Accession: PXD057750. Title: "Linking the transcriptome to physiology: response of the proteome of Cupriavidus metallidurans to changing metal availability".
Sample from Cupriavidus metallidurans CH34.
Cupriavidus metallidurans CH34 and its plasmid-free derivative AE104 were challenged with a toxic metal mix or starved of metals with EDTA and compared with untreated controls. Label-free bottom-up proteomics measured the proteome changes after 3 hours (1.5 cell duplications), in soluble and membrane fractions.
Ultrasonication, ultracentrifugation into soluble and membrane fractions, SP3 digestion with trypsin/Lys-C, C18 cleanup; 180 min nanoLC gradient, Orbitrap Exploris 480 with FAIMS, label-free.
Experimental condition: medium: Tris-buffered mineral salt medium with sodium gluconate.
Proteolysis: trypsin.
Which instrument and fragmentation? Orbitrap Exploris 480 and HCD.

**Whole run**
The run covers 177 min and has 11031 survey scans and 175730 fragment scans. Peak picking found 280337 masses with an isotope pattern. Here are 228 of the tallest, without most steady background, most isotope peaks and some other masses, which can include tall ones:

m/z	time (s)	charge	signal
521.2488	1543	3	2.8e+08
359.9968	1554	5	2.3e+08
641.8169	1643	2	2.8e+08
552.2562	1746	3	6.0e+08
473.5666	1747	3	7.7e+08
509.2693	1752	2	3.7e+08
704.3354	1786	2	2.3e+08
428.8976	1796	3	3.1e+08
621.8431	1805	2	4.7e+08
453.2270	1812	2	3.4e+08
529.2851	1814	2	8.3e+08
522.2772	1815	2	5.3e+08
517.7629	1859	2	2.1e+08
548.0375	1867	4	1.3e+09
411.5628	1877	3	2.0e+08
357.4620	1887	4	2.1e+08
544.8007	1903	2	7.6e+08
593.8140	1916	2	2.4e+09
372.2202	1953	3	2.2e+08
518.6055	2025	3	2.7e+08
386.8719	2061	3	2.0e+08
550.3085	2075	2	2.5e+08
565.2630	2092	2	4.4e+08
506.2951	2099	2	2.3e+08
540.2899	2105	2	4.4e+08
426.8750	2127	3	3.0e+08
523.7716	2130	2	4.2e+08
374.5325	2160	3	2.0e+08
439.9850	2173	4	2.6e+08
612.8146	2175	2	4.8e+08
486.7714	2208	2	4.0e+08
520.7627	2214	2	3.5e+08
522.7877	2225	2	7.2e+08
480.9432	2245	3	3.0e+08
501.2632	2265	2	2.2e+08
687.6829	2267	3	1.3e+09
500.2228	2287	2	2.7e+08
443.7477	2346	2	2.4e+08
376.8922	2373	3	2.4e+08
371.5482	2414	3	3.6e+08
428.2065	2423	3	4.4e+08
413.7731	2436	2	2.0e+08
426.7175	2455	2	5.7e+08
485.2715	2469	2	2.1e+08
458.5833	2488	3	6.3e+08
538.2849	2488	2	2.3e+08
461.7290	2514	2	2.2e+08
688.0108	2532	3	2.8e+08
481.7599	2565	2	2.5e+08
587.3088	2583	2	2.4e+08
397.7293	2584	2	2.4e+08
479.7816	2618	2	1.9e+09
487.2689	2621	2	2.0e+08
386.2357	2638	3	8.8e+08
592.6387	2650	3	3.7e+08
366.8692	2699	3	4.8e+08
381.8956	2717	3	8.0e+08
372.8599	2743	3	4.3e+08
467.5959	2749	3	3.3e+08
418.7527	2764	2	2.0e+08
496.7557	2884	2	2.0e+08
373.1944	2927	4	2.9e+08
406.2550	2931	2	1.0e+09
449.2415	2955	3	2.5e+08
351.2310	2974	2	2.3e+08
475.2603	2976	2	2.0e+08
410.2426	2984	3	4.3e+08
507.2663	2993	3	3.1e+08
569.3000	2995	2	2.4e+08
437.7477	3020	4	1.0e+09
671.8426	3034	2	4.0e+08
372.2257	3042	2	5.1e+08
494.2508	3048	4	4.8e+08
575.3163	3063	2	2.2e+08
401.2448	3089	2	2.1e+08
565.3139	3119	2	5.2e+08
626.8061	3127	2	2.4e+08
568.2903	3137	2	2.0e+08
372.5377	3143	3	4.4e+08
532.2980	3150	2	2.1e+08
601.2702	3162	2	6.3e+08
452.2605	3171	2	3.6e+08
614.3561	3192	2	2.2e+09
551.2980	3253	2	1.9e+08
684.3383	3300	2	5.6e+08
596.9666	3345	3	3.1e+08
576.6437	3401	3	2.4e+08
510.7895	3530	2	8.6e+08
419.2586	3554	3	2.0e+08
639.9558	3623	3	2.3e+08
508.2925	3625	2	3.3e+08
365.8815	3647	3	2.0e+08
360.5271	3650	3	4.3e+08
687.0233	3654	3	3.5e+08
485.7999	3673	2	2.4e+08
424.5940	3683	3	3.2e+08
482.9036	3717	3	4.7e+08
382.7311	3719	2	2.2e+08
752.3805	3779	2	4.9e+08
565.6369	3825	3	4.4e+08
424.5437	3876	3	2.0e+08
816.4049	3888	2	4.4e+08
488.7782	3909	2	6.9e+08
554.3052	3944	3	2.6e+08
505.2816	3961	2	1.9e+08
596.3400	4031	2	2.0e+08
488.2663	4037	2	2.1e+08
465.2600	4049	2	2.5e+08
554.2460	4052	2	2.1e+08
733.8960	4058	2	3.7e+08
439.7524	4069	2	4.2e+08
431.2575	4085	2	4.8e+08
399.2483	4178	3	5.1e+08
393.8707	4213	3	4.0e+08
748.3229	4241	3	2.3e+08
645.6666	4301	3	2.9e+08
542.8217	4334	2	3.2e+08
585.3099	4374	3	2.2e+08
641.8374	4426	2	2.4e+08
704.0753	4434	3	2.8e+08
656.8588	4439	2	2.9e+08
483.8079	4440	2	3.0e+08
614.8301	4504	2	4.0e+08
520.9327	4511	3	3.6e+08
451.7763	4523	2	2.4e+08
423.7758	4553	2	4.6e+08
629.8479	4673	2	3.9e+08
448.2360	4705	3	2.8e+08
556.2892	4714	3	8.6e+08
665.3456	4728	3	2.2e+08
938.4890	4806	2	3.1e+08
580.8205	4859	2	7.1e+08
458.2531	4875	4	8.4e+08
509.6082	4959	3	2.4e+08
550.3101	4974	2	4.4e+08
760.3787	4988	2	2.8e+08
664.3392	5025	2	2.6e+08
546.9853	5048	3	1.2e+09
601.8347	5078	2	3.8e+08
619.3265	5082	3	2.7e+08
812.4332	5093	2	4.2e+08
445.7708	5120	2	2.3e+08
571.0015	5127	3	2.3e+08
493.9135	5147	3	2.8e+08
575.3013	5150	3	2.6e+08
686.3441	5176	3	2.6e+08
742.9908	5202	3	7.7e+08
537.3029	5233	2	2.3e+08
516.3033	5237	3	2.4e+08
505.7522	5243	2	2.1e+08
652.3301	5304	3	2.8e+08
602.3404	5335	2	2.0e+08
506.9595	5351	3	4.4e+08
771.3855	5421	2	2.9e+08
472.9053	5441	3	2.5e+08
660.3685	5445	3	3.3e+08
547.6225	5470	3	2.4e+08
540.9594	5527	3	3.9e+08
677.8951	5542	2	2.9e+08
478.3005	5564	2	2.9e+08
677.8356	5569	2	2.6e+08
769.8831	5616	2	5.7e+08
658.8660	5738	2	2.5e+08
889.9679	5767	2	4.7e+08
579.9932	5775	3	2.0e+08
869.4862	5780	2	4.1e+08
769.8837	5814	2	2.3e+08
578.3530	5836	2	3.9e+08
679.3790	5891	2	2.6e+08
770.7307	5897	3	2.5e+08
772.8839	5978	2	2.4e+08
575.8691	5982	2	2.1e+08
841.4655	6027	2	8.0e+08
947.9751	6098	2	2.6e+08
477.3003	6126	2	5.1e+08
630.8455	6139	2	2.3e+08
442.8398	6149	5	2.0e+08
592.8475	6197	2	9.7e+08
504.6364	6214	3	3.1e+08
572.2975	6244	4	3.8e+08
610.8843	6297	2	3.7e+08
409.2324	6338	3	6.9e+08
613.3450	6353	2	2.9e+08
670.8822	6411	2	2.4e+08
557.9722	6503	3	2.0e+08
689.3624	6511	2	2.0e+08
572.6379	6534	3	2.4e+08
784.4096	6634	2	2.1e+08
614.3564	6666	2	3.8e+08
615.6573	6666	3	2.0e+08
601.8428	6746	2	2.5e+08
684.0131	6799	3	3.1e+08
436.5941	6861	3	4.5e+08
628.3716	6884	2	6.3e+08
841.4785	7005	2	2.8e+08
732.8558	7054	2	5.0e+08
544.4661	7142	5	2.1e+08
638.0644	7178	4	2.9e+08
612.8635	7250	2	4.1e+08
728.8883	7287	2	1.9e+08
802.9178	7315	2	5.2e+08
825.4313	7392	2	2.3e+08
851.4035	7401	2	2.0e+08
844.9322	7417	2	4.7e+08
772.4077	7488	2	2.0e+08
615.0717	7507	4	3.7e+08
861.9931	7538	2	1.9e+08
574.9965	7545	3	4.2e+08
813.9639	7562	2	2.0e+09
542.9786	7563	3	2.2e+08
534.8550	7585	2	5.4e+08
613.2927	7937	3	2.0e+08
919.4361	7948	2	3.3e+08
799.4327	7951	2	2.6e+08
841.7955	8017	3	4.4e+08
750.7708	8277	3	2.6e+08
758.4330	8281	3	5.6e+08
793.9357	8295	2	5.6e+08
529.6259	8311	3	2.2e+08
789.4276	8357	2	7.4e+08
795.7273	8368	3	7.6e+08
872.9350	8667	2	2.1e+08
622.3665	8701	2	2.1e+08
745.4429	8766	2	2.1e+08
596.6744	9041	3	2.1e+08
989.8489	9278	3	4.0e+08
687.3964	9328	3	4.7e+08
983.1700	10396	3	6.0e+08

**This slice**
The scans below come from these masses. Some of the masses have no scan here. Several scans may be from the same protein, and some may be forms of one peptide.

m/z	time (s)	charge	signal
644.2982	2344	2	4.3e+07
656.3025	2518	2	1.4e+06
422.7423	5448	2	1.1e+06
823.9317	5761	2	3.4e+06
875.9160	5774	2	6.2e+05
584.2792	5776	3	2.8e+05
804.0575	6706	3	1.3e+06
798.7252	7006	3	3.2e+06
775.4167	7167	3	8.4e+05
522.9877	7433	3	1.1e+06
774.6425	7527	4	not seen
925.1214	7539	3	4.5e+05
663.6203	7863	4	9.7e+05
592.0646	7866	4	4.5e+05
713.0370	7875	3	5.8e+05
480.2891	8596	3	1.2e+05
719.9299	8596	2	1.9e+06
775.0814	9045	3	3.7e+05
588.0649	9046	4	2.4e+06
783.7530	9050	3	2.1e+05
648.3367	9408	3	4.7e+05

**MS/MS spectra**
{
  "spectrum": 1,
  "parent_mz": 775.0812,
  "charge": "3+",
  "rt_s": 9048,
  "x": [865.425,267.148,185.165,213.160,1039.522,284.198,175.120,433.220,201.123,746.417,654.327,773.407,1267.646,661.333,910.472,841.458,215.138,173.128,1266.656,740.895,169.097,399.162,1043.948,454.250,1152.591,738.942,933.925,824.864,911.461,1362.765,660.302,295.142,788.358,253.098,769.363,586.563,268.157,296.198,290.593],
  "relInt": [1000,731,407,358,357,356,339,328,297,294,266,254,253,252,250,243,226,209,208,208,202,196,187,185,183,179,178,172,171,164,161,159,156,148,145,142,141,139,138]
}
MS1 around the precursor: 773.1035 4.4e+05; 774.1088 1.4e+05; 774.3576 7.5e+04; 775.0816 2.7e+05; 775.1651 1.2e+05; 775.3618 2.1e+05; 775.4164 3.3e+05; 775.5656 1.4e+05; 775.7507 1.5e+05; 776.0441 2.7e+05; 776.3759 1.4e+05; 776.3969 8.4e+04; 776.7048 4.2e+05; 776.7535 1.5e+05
Explained peaks:
ion	m/z
y1	175.120
y7	773.407
y8	910.472
y9	1039.522
y10	1152.591
y11	1266.656
y13^2+	740.895
b3-H2O	399.162
Proposed sequence: WTEIISLTINLEHAGDLIER
Confidence: probable
Source protein: Transporter (Rmet_0312, Q1LRM8)

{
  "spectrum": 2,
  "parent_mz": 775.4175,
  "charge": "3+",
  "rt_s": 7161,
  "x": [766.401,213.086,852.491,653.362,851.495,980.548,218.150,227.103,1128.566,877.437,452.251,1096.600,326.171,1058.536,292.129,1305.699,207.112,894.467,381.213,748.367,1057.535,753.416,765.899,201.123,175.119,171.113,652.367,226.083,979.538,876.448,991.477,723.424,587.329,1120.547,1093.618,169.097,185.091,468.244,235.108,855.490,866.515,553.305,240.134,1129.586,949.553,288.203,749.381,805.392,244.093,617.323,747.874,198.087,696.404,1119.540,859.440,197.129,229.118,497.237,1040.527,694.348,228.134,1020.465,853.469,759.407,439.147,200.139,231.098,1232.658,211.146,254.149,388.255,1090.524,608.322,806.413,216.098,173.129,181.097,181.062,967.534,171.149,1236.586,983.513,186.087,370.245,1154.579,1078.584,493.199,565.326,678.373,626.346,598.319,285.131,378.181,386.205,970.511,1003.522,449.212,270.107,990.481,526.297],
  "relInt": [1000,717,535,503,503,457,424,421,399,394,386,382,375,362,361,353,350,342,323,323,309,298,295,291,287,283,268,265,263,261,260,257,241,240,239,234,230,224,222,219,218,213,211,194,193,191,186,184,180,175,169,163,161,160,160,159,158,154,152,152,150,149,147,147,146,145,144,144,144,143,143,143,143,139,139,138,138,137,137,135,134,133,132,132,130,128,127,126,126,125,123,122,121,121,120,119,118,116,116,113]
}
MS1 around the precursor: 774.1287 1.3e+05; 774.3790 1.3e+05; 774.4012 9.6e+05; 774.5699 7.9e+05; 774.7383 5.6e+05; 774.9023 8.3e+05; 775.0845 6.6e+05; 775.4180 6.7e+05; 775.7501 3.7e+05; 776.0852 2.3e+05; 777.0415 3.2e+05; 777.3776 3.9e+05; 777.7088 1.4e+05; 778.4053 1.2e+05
Explained peaks:
ion	m/z
y2	218.150
y3	381.213
y4	452.251
y6	652.367
y8	894.467
y9	1057.535
y10	1128.566
b2	171.113
b6	526.297
b8	696.404
b10	866.515
b12	1096.600
y2-H2O	200.139
y2-NH3	201.123
y7-NH3	749.381
y8-NH3	877.437
b11-H2O	949.553
b12-H2O	1078.584
int. VGA	228.134
int. NSLA	386.205
y9 iso1	1058.536
Proposed sequence: LGVGAQGLGLTEVAYQNSLAYAK as its M+1 isotope
Confidence: confident
Source protein: 3-methylmercaptopropionyl-CoA dehydrogenase (Rmet_0385, Q1LRF5)

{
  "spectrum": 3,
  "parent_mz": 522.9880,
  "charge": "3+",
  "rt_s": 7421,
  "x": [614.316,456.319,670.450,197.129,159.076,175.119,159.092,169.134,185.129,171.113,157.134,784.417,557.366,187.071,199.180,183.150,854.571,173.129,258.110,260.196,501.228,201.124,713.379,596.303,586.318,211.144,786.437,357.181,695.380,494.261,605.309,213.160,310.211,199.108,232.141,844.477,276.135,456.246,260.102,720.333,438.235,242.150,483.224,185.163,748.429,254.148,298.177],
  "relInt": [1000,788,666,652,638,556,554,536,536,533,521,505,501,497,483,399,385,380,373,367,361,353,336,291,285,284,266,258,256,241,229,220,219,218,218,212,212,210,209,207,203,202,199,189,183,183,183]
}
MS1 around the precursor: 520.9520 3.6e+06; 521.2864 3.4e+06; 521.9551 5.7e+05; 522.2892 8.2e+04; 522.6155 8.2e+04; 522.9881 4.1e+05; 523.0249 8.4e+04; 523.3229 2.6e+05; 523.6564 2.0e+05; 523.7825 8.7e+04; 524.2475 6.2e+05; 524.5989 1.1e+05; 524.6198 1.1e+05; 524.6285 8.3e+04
Explained peaks:
ion	m/z
y2	260.196
y4	456.319
y5	557.366
y6	670.450
y8	854.571
b5	501.228
b6	614.316
b7	713.379
b8	784.417
b5-H2O	483.224
b6-H2O	596.303
b7-H2O	695.380
a6	586.318
int. EAG	258.110
int. TPV	298.177
int. PVI	310.211
Proposed sequence: KEAGDLVALLTPVIK
Confidence: confident
Source protein: 3-methylmercaptopropionyl-CoA dehydrogenase (Rmet_0385, Q1LRF5)

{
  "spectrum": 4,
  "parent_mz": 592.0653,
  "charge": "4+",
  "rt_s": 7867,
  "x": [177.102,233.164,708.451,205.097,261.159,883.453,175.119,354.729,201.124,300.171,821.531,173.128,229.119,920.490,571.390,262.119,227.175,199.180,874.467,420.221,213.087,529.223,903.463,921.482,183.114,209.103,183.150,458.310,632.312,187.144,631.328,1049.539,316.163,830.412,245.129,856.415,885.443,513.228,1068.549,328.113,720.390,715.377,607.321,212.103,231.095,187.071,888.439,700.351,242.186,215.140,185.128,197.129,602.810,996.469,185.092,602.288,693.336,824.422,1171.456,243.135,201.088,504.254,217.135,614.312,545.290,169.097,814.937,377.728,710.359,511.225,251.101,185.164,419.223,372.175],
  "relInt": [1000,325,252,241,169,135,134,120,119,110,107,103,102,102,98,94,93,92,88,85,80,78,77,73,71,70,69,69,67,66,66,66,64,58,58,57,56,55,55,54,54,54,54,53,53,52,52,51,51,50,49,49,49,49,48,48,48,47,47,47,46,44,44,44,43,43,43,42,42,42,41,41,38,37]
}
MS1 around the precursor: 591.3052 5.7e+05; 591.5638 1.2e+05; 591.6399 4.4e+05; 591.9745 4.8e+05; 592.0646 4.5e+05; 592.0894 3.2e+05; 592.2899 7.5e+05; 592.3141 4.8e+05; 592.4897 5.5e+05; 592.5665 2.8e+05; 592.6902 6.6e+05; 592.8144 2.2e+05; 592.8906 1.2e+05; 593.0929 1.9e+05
Explained peaks:
ion	m/z
y1	175.119
y4	458.310
y5	571.390
y6	708.451
y6^2+	354.729
y7	821.531
y14^2+	824.422
b2	261.159
a2	233.164
Proposed sequence: IFISAGEHDM(ox)AENIIHLVLAR
Confidence: probable
Source protein: 3-methylmercaptopropionyl-CoA dehydrogenase (Rmet_0385, Q1LRF5)

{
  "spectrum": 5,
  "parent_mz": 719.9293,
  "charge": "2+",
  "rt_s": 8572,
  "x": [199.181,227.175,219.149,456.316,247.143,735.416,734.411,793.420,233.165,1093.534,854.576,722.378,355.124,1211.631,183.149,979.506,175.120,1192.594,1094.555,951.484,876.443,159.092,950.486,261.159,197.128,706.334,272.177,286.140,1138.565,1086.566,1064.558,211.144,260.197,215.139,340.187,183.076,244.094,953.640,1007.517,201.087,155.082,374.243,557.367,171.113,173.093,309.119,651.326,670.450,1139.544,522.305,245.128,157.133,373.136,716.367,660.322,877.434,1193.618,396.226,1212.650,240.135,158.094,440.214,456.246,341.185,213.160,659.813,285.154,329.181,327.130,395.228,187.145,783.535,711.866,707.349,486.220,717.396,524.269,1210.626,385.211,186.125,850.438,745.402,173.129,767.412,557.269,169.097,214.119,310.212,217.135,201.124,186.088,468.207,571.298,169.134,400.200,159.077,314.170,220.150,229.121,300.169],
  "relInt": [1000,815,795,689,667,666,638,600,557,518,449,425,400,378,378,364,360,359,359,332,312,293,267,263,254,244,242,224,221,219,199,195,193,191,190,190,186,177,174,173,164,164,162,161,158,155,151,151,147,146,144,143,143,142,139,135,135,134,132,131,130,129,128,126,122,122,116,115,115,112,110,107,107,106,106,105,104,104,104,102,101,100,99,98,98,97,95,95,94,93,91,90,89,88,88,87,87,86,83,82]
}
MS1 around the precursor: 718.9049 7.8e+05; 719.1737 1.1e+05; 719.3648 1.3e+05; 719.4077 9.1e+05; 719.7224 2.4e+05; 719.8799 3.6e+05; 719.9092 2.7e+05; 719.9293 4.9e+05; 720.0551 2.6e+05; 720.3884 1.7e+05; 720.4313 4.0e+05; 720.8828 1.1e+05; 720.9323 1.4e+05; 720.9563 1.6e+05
Relative to scan 3, this peptide measures about 128.10 Da lighter. Shared peaks include that scan's y2, y4, y5, y6 and y8. Moved by the same mass: scan 3's b5 to 373.136 (b4 here), b6 to 486.220 (b5 here).
Explained peaks:
ion	m/z
y2	260.197
y4	456.316
y5	557.367
y6	670.450
y7	783.535
y8	854.576
y9	953.640
b2	201.087
b4	373.136
b5	486.220
b2-H2O	183.076
b4-H2O	355.124
b5-H2O	468.207
a2	173.093
Proposed sequence: EAGDLVALLTPVIK
Confidence: probable
Source protein: 3-methylmercaptopropionyl-CoA dehydrogenase (Rmet_0385, Q1LRF5)
Apparently also in the isolation window: ILFITDPLETFK (2+, m/z 718.91): b2 227.175, b3 374.243, y3 395.228, y4 524.269, y6 734.411, y8 950.486

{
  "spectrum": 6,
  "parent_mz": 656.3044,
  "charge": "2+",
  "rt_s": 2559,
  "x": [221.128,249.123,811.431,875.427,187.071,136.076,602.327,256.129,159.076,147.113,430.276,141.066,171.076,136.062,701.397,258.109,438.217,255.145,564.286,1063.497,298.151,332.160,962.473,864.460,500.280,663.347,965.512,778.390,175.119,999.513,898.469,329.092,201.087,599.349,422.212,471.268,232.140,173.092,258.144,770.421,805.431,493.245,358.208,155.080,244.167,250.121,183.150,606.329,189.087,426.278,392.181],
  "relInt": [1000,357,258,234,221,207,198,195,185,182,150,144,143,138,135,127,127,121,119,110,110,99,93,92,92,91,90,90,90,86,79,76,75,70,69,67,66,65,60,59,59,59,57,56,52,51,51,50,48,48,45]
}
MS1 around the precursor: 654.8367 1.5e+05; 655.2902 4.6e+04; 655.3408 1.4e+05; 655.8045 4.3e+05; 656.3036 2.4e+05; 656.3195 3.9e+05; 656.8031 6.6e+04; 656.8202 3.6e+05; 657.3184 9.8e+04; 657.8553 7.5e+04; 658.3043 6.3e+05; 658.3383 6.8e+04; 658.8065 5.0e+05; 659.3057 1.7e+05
Explained peaks:
ion	m/z
y1	175.119
y4	430.276
y6	602.327
y7	701.397
y8	864.460
y9	965.512
b2	187.071
b3-H2O	329.092
a2	159.076
Y immonium	136.076
Proposed sequence: EGC(cam)TYVGDGVVR
Confidence: confident
Source protein: 3-methylmercaptopropionyl-CoA dehydrogenase (Rmet_0385, Q1LRF5)
Apparently also in the isolation window: TFTSPDVAAM(ox)QK (2+, m/z 656.32): y1 147.113, b2 249.123, y4 493.245, y5 564.286, y6 663.347, y8 875.427

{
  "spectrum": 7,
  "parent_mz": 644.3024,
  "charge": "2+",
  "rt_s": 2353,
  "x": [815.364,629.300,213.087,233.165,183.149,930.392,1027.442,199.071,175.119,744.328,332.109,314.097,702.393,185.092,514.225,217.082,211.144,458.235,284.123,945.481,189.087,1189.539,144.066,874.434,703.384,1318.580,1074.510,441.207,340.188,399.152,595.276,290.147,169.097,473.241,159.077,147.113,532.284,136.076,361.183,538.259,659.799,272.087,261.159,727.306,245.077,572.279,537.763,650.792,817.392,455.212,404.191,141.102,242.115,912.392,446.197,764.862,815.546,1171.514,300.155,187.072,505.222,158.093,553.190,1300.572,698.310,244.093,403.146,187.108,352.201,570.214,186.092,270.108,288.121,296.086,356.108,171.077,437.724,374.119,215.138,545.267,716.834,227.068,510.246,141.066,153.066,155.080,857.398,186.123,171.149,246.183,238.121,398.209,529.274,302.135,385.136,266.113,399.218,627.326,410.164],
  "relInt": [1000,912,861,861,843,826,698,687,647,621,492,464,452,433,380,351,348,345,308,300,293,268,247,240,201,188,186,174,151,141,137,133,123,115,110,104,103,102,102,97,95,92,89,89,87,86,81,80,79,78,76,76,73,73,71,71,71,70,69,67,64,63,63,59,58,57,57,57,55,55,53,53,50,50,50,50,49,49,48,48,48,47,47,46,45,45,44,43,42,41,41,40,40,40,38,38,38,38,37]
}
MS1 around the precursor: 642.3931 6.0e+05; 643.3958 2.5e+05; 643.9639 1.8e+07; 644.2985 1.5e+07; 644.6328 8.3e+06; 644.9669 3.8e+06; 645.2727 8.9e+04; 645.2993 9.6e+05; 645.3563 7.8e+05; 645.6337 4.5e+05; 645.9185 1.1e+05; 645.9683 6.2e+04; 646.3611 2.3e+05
Explained peaks:
ion	m/z
y1	175.119
y3	361.183
y4	458.235
y5	572.279
y6	629.300
y7	744.328
y8	815.364
y9	930.392
y10	1027.442
y10^2+	514.225
b2	261.159
b4	473.241
y1-NH3	158.093
y4-NH3	441.207
y7-NH3	727.306
y10-H2O^2+	505.222
b7-H2O	698.310
a2	233.165
int. AN(deam)G	244.093
int. PDA	284.123
int. PDAN(deam)	399.152
int. PDAN(deam)GN	570.214
Proposed sequence: FIPDAN(deam)GNPGER
Confidence: confident
Source protein: 3-methylmercaptopropionyl-CoA dehydrogenase (Rmet_0385, Q1LRF5)

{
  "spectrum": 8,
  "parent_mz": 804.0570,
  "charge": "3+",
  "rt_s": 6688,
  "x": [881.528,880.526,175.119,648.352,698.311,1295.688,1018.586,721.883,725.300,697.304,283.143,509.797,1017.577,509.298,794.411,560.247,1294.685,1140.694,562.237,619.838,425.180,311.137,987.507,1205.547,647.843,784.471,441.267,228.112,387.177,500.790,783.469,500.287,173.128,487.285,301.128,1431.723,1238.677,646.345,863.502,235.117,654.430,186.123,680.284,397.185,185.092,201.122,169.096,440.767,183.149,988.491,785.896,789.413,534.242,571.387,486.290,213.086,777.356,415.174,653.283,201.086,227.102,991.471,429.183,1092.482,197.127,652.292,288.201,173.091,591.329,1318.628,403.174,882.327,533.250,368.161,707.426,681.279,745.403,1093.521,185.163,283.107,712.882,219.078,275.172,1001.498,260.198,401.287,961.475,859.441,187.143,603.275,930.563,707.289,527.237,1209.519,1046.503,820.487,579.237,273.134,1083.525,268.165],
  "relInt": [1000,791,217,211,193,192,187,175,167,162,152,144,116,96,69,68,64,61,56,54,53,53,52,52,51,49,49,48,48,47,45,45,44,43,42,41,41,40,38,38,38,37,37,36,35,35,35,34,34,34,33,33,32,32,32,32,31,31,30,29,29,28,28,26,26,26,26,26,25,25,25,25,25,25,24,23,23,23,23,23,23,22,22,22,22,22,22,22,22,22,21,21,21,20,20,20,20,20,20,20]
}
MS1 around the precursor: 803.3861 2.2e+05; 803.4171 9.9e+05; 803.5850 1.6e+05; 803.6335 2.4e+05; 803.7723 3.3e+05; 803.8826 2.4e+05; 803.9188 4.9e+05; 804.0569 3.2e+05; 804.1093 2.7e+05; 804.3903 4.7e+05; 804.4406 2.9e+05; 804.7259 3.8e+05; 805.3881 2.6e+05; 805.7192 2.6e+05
Explained peaks:
ion	m/z
y3	275.172
y5	533.250
y6	646.345
y7	745.403
y9	987.507
b2	219.078
b6	652.292
b11	1209.519
y2-H2O	186.123
Proposed sequence: AM(ox)PQHADIDVDTINQVLEEAGK
Confidence: probable
Source protein: 3-methylmercaptopropionyl-CoA dehydrogenase (Rmet_0385, Q1LRF5)

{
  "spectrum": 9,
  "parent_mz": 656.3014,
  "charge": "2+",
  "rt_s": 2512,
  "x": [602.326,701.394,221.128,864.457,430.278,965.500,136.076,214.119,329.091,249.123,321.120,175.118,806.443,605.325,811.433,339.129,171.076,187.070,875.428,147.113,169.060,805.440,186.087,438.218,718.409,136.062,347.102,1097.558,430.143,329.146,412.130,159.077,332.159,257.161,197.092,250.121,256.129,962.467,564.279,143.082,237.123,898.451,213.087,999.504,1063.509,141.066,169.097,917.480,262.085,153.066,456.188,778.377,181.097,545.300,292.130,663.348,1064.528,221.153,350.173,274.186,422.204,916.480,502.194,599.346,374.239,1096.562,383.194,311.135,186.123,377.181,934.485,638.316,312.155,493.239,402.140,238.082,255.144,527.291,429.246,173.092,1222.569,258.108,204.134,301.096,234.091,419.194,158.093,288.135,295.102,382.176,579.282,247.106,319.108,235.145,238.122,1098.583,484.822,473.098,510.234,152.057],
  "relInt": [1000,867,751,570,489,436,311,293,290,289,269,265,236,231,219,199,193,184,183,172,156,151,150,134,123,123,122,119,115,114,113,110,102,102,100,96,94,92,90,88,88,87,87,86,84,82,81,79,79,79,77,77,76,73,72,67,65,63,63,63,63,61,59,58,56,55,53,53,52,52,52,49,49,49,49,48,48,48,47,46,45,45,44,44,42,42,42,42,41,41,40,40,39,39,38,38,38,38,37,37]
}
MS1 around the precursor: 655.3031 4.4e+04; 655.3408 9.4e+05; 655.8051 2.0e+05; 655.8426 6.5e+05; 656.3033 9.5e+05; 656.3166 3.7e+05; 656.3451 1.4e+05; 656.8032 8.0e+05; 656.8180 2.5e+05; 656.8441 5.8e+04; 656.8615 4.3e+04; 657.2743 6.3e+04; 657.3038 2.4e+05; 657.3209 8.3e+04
The same precursor as scan 6. Recurring here: scan 6's b2, y1, y4, y6, y7, y8 and y9.
Explained peaks:
ion	m/z
y1	175.118
y2	274.186
y4	430.278
y5	545.300
y6	602.326
y7	701.394
y8	864.457
y9	965.500
b2	187.070
b3	347.102
y1-NH3	158.093
y2-NH3	257.161
y5-H2O	527.291
b2-H2O	169.060
b3-H2O	329.091
b4-H2O	430.143
a2	159.077
a3	319.108
int. C(cam)T-CO	234.091
int. C(cam)T	262.085
int. VGDG	329.146
Y immonium	136.076
Proposed sequence: EGC(cam)TYVGDGVVR
Confidence: confident
Source protein: 3-methylmercaptopropionyl-CoA dehydrogenase (Rmet_0385, Q1LRF5)
Apparently also in the isolation window: TFTSPDVAAM(ox)QK (2+, m/z 656.32): y1 147.113, b2 249.123, b3 350.173, y3 422.204, y4 493.239, y5 564.279, y6 663.348, y7 778.377, y8 875.428, y10 1063.509

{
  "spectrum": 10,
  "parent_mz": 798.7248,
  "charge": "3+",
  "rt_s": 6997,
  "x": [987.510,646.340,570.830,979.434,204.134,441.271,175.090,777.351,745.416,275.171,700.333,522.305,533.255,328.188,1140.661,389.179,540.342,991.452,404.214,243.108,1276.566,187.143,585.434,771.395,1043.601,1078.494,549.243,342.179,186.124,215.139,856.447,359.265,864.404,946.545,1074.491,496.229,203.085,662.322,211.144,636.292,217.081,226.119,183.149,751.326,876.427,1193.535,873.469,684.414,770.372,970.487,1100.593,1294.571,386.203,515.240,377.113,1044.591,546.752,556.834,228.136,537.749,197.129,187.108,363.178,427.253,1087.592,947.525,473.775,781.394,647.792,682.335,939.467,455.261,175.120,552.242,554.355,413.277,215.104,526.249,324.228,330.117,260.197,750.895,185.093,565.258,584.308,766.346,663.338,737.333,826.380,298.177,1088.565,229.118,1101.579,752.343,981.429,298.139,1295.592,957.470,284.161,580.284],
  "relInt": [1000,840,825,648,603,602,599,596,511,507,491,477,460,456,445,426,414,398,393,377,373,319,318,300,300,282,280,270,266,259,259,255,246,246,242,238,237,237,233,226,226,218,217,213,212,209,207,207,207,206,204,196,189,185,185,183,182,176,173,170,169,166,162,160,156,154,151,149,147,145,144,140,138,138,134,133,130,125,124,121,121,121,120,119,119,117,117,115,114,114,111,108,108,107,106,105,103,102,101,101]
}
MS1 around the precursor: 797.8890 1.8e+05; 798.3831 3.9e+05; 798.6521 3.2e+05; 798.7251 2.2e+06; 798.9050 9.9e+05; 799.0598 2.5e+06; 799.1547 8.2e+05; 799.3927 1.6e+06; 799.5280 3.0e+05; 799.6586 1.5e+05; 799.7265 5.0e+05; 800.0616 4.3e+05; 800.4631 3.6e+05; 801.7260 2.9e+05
Compared with scan 8, this peptide measures about 16.00 Da lighter. The peaks in common include scan 8's y3, y5, y6, y7 and y9. Shifted by that mass: that scan's b2 to 203.085, b6 to 636.292, b11 to 1193.535.
Explained peaks:
ion	m/z
y2	204.134
y3	275.171
y4	404.214
y5	533.255
y6	646.340
y7	745.416
y8	873.469
y9	987.510
y10	1100.593
b2	203.085
b5	565.258
b6	636.292
b7	751.326
b8	864.404
b9	979.434
b10	1078.494
b11	1193.535
b12	1294.571
b12^2+	647.792
y2-H2O	186.124
y2-NH3	187.108
y4-H2O	386.203
y5-H2O	515.240
y8-NH3	856.447
y9-NH3	970.487
b12-H2O	1276.566
b14-H2O^2+	752.343
a2	175.090
int. IDV	328.188
int. NQV	342.179
int. PQH	363.178
int. INQV	455.261
int. PQHAD	549.243
int. PQHADI	662.322
Proposed sequence: AMPQHADIDVDTINQVLEEAGK
Confidence: confident
Source protein: 3-methylmercaptopropionyl-CoA dehydrogenase (Rmet_0385, Q1LRF5)

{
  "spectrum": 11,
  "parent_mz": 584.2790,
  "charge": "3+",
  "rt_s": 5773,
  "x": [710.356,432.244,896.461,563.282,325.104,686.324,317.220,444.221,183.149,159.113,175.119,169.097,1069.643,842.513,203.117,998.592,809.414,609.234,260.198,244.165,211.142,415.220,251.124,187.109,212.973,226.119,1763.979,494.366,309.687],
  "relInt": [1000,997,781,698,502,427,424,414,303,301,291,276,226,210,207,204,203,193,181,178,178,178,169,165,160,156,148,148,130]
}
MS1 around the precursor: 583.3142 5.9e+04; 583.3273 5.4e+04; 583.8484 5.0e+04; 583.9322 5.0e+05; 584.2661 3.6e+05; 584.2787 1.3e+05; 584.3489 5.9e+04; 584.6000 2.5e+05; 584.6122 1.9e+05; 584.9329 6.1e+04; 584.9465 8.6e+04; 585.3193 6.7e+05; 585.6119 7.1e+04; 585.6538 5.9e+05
Explained peaks:
ion	m/z
y1	175.119
y4	444.221
y6	686.324
y8	896.461
b5	609.234
y10-NH3^2+	563.282
Proposed sequence: FC(cam)SDVVFPLNQPGDR
Confidence: probable
Source protein: 3-methylmercaptopropionyl-CoA dehydrogenase (Rmet_0385, Q1LRF5)

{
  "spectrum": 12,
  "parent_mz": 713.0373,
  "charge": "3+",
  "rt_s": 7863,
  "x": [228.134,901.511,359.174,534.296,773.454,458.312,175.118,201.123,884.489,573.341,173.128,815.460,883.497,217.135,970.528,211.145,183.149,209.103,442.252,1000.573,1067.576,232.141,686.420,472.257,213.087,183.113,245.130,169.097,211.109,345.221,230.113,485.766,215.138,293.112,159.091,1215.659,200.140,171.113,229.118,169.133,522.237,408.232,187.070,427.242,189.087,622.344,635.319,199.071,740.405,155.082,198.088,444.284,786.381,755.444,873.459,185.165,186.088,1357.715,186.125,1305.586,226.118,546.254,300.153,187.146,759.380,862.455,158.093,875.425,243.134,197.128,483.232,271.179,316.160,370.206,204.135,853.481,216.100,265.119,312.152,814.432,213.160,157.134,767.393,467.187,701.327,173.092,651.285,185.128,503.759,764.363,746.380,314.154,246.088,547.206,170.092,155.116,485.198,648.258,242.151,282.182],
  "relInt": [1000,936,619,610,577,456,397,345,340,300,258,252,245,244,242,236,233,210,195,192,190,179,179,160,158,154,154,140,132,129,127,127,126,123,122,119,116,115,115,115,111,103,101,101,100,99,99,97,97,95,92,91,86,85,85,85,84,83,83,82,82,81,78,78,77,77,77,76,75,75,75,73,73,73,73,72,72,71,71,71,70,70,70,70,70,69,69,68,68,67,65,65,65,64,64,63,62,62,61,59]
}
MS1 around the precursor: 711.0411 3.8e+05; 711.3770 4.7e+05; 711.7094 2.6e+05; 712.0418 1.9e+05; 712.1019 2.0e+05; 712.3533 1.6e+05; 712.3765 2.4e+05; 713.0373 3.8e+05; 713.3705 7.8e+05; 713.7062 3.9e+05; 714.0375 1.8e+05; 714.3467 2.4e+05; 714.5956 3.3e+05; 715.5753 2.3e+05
Explained peaks:
ion	m/z
y1	175.118
y2	232.141
y3	345.221
y4	458.312
y5	573.341
y6	686.420
y7	773.454
y8	901.511
y9	1000.573
y11	1215.659
b2	228.134
b3	359.174
b4	472.257
b5	635.319
b6	764.363
y1-NH3	158.093
y7-H2O	755.444
y8-H2O	883.497
y8-NH3	884.489
y8-H2O^2+	442.252
b2-NH3	211.109
a2	200.140
int. LG	171.113
int. TV-CO	173.128
int. TV-H2O	183.113
int. EG	187.070
int. TN-H2O	198.088
int. TV	201.123
int. TN	216.100
int. MI-CO	217.135
int. LD	229.118
int. MI	245.130
int. NM	246.088
int. YE-CO	265.119
int. YE	293.112
int. NMIY	522.237
Proposed sequence: INMIYEGTNTVQSLDLLGR
Confidence: confident
Source protein: 3-methylmercaptopropionyl-CoA dehydrogenase (Rmet_0385, Q1LRF5)

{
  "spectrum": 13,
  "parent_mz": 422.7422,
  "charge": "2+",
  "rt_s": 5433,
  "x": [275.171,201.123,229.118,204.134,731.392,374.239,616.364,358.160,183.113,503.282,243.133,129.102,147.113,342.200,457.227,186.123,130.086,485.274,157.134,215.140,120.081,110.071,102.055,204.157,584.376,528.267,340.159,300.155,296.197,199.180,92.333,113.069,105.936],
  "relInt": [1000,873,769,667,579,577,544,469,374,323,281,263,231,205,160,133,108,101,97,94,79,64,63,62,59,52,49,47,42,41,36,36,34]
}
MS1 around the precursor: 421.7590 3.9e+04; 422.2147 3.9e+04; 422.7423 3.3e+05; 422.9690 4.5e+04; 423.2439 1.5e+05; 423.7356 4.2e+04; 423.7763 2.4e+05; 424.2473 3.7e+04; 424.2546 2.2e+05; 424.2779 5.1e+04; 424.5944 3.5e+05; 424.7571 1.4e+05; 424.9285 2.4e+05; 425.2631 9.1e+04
Explained peaks:
ion	m/z
y1	147.113
y2	275.171
y3	374.239
y4	503.282
y5	616.364
y6	731.392
b2	229.118
b3	342.200
y1-H2O	129.102
y1-NH3	130.086
y4-H2O	485.274
a2	201.123
int. IE-CO	215.140
int. IE	243.133
int. DIE	358.160
int. DIEV	457.227
E immonium	102.055
Proposed sequence: IDIEVQK
Confidence: confident
Source protein: Rhs-related transmembrane protein (rhsA, Q1L9Q4)

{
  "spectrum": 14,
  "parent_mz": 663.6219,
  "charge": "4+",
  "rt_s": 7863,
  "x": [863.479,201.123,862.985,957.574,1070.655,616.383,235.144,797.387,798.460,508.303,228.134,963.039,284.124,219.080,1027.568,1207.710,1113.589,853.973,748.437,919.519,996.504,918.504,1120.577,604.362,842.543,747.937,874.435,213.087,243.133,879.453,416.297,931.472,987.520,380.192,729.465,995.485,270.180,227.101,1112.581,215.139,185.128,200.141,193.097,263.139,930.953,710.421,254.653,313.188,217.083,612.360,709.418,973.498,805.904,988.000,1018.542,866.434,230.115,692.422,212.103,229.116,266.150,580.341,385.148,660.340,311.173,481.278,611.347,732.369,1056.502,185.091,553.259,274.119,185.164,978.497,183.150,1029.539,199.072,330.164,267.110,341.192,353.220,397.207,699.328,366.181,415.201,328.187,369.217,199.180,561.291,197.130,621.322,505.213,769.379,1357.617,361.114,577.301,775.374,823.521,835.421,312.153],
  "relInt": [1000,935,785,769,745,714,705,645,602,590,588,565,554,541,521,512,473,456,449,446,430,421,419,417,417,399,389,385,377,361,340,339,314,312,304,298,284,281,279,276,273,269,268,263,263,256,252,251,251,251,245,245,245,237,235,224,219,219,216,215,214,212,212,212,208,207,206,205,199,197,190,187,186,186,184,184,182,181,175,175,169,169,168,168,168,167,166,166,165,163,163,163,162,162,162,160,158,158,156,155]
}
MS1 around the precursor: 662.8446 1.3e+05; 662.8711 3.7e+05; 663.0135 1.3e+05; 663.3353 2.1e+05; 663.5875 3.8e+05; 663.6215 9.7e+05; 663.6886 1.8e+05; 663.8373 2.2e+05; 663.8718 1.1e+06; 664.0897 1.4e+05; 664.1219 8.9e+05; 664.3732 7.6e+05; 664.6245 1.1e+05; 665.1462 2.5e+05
Explained peaks:
ion	m/z
y3	416.297
y5	616.383
y6	729.465
y7	842.543
y8	957.574
y9	1070.655
y10	1207.710
y10^2+	604.362
y13^2+	747.937
y14^2+	798.460
y15^2+	862.985
y16^2+	919.519
y17^2+	963.039
y18^2+	1027.568
b3	270.180
b19^2+	1018.542
y3-NH3^2+	200.141
y15-H2O^2+	853.973
b5-H2O	481.278
b6-H2O	580.341
int. TVE-H2O	312.153
int. TVE	330.164
y13^2+ iso1	748.437
y15^2+ iso1	863.479
Proposed sequence: VAVQTVESIETSSLHLDLIAELKR
Confidence: confident
Source protein: Transporter (Rmet_0312, Q1LRM8)

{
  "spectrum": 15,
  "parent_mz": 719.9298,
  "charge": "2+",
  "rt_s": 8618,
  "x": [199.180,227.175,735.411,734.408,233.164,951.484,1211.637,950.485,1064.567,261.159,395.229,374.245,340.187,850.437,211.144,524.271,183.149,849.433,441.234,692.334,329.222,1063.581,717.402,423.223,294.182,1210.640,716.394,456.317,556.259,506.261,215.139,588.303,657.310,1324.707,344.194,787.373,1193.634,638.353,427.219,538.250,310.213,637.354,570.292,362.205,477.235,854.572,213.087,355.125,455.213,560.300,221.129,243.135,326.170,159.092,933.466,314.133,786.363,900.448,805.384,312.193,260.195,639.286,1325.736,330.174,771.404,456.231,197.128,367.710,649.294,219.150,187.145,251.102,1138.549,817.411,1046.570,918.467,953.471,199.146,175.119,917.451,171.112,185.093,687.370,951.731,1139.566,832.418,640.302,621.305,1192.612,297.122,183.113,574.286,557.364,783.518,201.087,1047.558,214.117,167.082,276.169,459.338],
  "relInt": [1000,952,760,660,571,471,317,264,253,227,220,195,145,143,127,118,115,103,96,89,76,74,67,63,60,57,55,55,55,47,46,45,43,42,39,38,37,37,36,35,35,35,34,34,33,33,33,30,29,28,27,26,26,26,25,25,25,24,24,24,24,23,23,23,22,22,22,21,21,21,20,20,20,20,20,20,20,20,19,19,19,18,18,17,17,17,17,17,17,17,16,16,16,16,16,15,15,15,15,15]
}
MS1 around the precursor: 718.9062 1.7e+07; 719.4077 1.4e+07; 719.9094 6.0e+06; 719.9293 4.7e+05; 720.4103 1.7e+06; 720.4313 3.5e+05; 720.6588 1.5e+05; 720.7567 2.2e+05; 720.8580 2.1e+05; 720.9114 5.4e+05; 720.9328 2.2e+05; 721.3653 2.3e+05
Same precursor as scan 5. Shared peaks include that scan's b2, y2, y4, y5 and y8.
Explained peaks:
ion	m/z
y2	260.195
y4	456.317
y5	557.364
y8	854.572
b2	201.087
b4-H2O	355.125
Proposed sequence: EAGDLVALLTPVIK
Confidence: probable
Source protein: 3-methylmercaptopropionyl-CoA dehydrogenase (Rmet_0385, Q1LRF5)
Apparently also in the isolation window: ILFITDPLETFK (2+, m/z 718.91): b2 227.175, y2 294.182, b3 374.245, y3 395.229, y4 524.271, y5 637.354, y6 734.408, y7 849.433, y8 950.485, y10 1210.640

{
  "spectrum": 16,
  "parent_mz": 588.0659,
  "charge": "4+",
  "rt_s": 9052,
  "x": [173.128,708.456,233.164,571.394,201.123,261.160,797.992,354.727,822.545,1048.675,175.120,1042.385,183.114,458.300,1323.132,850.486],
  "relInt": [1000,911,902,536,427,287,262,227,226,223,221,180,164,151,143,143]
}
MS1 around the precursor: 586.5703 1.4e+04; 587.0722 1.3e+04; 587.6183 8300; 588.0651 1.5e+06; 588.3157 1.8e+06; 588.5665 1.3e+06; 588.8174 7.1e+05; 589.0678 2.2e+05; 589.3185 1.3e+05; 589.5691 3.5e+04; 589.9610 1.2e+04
Against scan 4, this peptide measures about 16.00 Da lighter. Shared peaks include that scan's b2, y1, y4, y5, y6 and y6^2+.
Explained peaks:
ion	m/z
y1	175.120
y4	458.300
y5	571.394
y6	708.456
y6^2+	354.727
y9	1048.675
b2	261.160
a2	233.164
int. IS-CO	173.128
int. IS-H2O	183.114
int. IS	201.123
Proposed sequence: IFISAGEHDMAENIIHLVLAR
Confidence: probable
Source protein: 3-methylmercaptopropionyl-CoA dehydrogenase (Rmet_0385, Q1LRF5)

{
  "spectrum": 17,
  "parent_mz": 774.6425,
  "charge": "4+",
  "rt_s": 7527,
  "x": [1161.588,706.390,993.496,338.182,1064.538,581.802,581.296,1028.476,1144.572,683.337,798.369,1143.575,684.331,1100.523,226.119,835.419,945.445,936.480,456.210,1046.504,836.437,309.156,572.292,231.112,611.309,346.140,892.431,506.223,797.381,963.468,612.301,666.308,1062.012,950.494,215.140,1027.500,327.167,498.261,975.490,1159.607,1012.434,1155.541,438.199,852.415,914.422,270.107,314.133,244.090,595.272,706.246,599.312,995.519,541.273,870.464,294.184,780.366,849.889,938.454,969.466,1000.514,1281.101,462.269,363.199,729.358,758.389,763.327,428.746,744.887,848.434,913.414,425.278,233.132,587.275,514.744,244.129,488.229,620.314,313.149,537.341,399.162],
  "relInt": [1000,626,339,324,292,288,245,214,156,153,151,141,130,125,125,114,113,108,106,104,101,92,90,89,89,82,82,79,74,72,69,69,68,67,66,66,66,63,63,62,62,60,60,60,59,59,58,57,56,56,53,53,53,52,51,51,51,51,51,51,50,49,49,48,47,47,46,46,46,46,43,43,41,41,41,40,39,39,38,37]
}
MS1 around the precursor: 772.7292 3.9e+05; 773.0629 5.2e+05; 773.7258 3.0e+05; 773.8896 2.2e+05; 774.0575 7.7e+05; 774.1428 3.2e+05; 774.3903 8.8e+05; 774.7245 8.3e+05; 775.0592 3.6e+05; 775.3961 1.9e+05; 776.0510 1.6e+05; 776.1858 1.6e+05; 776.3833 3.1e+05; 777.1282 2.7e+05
Explained peaks: nothing assigned
Proposed sequence: not identified
Several fragments fit a peptide of similar m/z: NPNTLAADFTIPAGTEPFVSTR (3+, m/z 773.73): y3 363.199, y4 462.269, y6 706.390, b8 797.381, y8 936.480, y9 993.496, y10 1064.538, y11 1161.588

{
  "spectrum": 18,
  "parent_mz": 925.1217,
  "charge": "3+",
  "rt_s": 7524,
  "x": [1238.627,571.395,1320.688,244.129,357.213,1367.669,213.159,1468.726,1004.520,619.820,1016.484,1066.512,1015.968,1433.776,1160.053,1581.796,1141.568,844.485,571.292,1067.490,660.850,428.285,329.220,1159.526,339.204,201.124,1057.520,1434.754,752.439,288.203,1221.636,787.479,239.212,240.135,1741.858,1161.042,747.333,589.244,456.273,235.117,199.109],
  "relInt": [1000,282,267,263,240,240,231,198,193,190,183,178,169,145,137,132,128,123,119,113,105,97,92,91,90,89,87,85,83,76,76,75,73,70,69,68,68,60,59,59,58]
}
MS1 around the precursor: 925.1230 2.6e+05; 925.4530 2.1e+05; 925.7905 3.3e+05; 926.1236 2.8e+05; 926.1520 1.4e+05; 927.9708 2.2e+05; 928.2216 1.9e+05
Explained peaks:
ion	m/z
y2	288.203
y5	571.395
y7	787.479
y8	844.485
y9	1004.520
y10	1141.568
y10^2+	571.292
y11	1238.627
y11^2+	619.820
y12	1367.669
y13	1468.726
y14	1581.796
y15	1741.858
y18^2+	1015.968
y19^2+	1066.512
y20^2+	1159.526
b2	213.159
b4	357.213
b5	456.273
b4-H2O	339.204
a4	329.220
a5	428.285
int. PH	235.117
int. VSG	244.129
Proposed sequence: LVSGVWTGTMC(cam)LTEPHC(cam)GTDLGILR
Confidence: confident
Source protein: 3-methylmercaptopropionyl-CoA dehydrogenase (Rmet_0385, Q1LRF5)

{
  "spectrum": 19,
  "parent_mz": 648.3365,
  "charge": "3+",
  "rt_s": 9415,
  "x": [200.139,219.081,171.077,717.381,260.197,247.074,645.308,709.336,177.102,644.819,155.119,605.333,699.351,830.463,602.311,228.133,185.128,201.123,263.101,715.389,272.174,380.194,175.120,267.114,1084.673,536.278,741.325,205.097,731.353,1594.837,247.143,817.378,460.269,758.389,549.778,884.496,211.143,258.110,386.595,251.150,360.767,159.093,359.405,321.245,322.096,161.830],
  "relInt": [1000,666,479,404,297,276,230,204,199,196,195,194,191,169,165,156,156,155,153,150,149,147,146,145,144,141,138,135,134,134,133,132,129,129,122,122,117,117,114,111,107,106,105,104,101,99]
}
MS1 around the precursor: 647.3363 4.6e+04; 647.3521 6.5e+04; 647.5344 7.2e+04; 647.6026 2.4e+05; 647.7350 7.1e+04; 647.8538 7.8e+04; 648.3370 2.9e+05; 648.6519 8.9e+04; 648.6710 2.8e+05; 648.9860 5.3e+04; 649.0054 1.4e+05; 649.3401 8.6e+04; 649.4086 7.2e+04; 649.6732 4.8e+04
Explained peaks:
ion	m/z
y2	260.197
y4	460.269
y7	717.381
y8	830.463
y11^2+	605.333
b2	247.074
a2	219.081
int. GAE	258.110
int. LHE	380.194
Proposed sequence: DMQFVLHELLGAEAELK
Confidence: probable
Source protein: 3-methylmercaptopropionyl-CoA dehydrogenase (Rmet_0385, Q1LRF5)

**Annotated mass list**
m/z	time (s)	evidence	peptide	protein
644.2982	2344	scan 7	FIPDAN(deam)GNPGER	3-methylmercaptopropionyl-CoA dehydrogenase (Q1LRF5)
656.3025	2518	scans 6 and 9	EGC(cam)TYVGDGVVR	3-methylmercaptopropionyl-CoA dehydrogenase (Q1LRF5)
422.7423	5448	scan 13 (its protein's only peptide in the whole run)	IDIEVQK	rhsA (rests on one peptide)
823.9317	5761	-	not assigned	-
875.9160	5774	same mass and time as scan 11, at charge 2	FC(cam)SDVVFPLNQPGDR	3-methylmercaptopropionyl-CoA dehydrogenase (Q1LRF5)
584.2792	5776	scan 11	FC(cam)SDVVFPLNQPGDR	3-methylmercaptopropionyl-CoA dehydrogenase (Q1LRF5)
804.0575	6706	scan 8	AM(ox)PQHADIDVDTINQVLEEAGK	3-methylmercaptopropionyl-CoA dehydrogenase (Q1LRF5)
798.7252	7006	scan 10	AMPQHADIDVDTINQVLEEAGK	3-methylmercaptopropionyl-CoA dehydrogenase (Q1LRF5)
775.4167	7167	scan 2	LGVGAQGLGLTEVAYQNSLAYAK as its M+1 isotope	3-methylmercaptopropionyl-CoA dehydrogenase (Q1LRF5)
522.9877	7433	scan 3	KEAGDLVALLTPVIK	3-methylmercaptopropionyl-CoA dehydrogenase (Q1LRF5)
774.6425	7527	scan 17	not assigned	-
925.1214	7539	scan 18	LVSGVWTGTMC(cam)LTEPHC(cam)GTDLGILR	3-methylmercaptopropionyl-CoA dehydrogenase (Q1LRF5)
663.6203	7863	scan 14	VAVQTVESIETSSLHLDLIAELKR	Transporter (Q1LRM8)
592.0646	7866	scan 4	IFISAGEHDM(ox)AENIIHLVLAR	3-methylmercaptopropionyl-CoA dehydrogenase (Q1LRF5)
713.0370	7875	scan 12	INMIYEGTNTVQSLDLLGR	3-methylmercaptopropionyl-CoA dehydrogenase (Q1LRF5)
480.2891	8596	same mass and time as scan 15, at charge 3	EAGDLVALLTPVIK	3-methylmercaptopropionyl-CoA dehydrogenase (Q1LRF5)
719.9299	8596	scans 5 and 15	EAGDLVALLTPVIK	3-methylmercaptopropionyl-CoA dehydrogenase (Q1LRF5)
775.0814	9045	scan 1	WTEIISLTINLEHAGDLIER	Transporter (Q1LRM8)
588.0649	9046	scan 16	IFISAGEHDMAENIIHLVLAR	3-methylmercaptopropionyl-CoA dehydrogenase (Q1LRF5)
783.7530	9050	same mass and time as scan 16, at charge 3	IFISAGEHDMAENIIHLVLAR	3-methylmercaptopropionyl-CoA dehydrogenase (Q1LRF5)
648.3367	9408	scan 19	DMQFVLHELLGAEAELK	3-methylmercaptopropionyl-CoA dehydrogenase (Q1LRF5)

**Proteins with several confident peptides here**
- Scans 1 and 14: 2 peptides of Transporter (Rmet_0312, Q1LRM8). These scans cover residues 402-421 and 496-519 of its 558 residues.
- Scans 2, 3, 4, 5, 6, 7, 8, 9, 10, 11, 12, 15, 16, 18 and 19: 11 peptides of 3-methylmercaptopropionyl-CoA dehydrogenase (Rmet_0385, Q1LRF5). These scans cover residues 10-75, 155-179, 197-217, 236-247, 298-320, 385-399 and 437-455 of its 595 residues.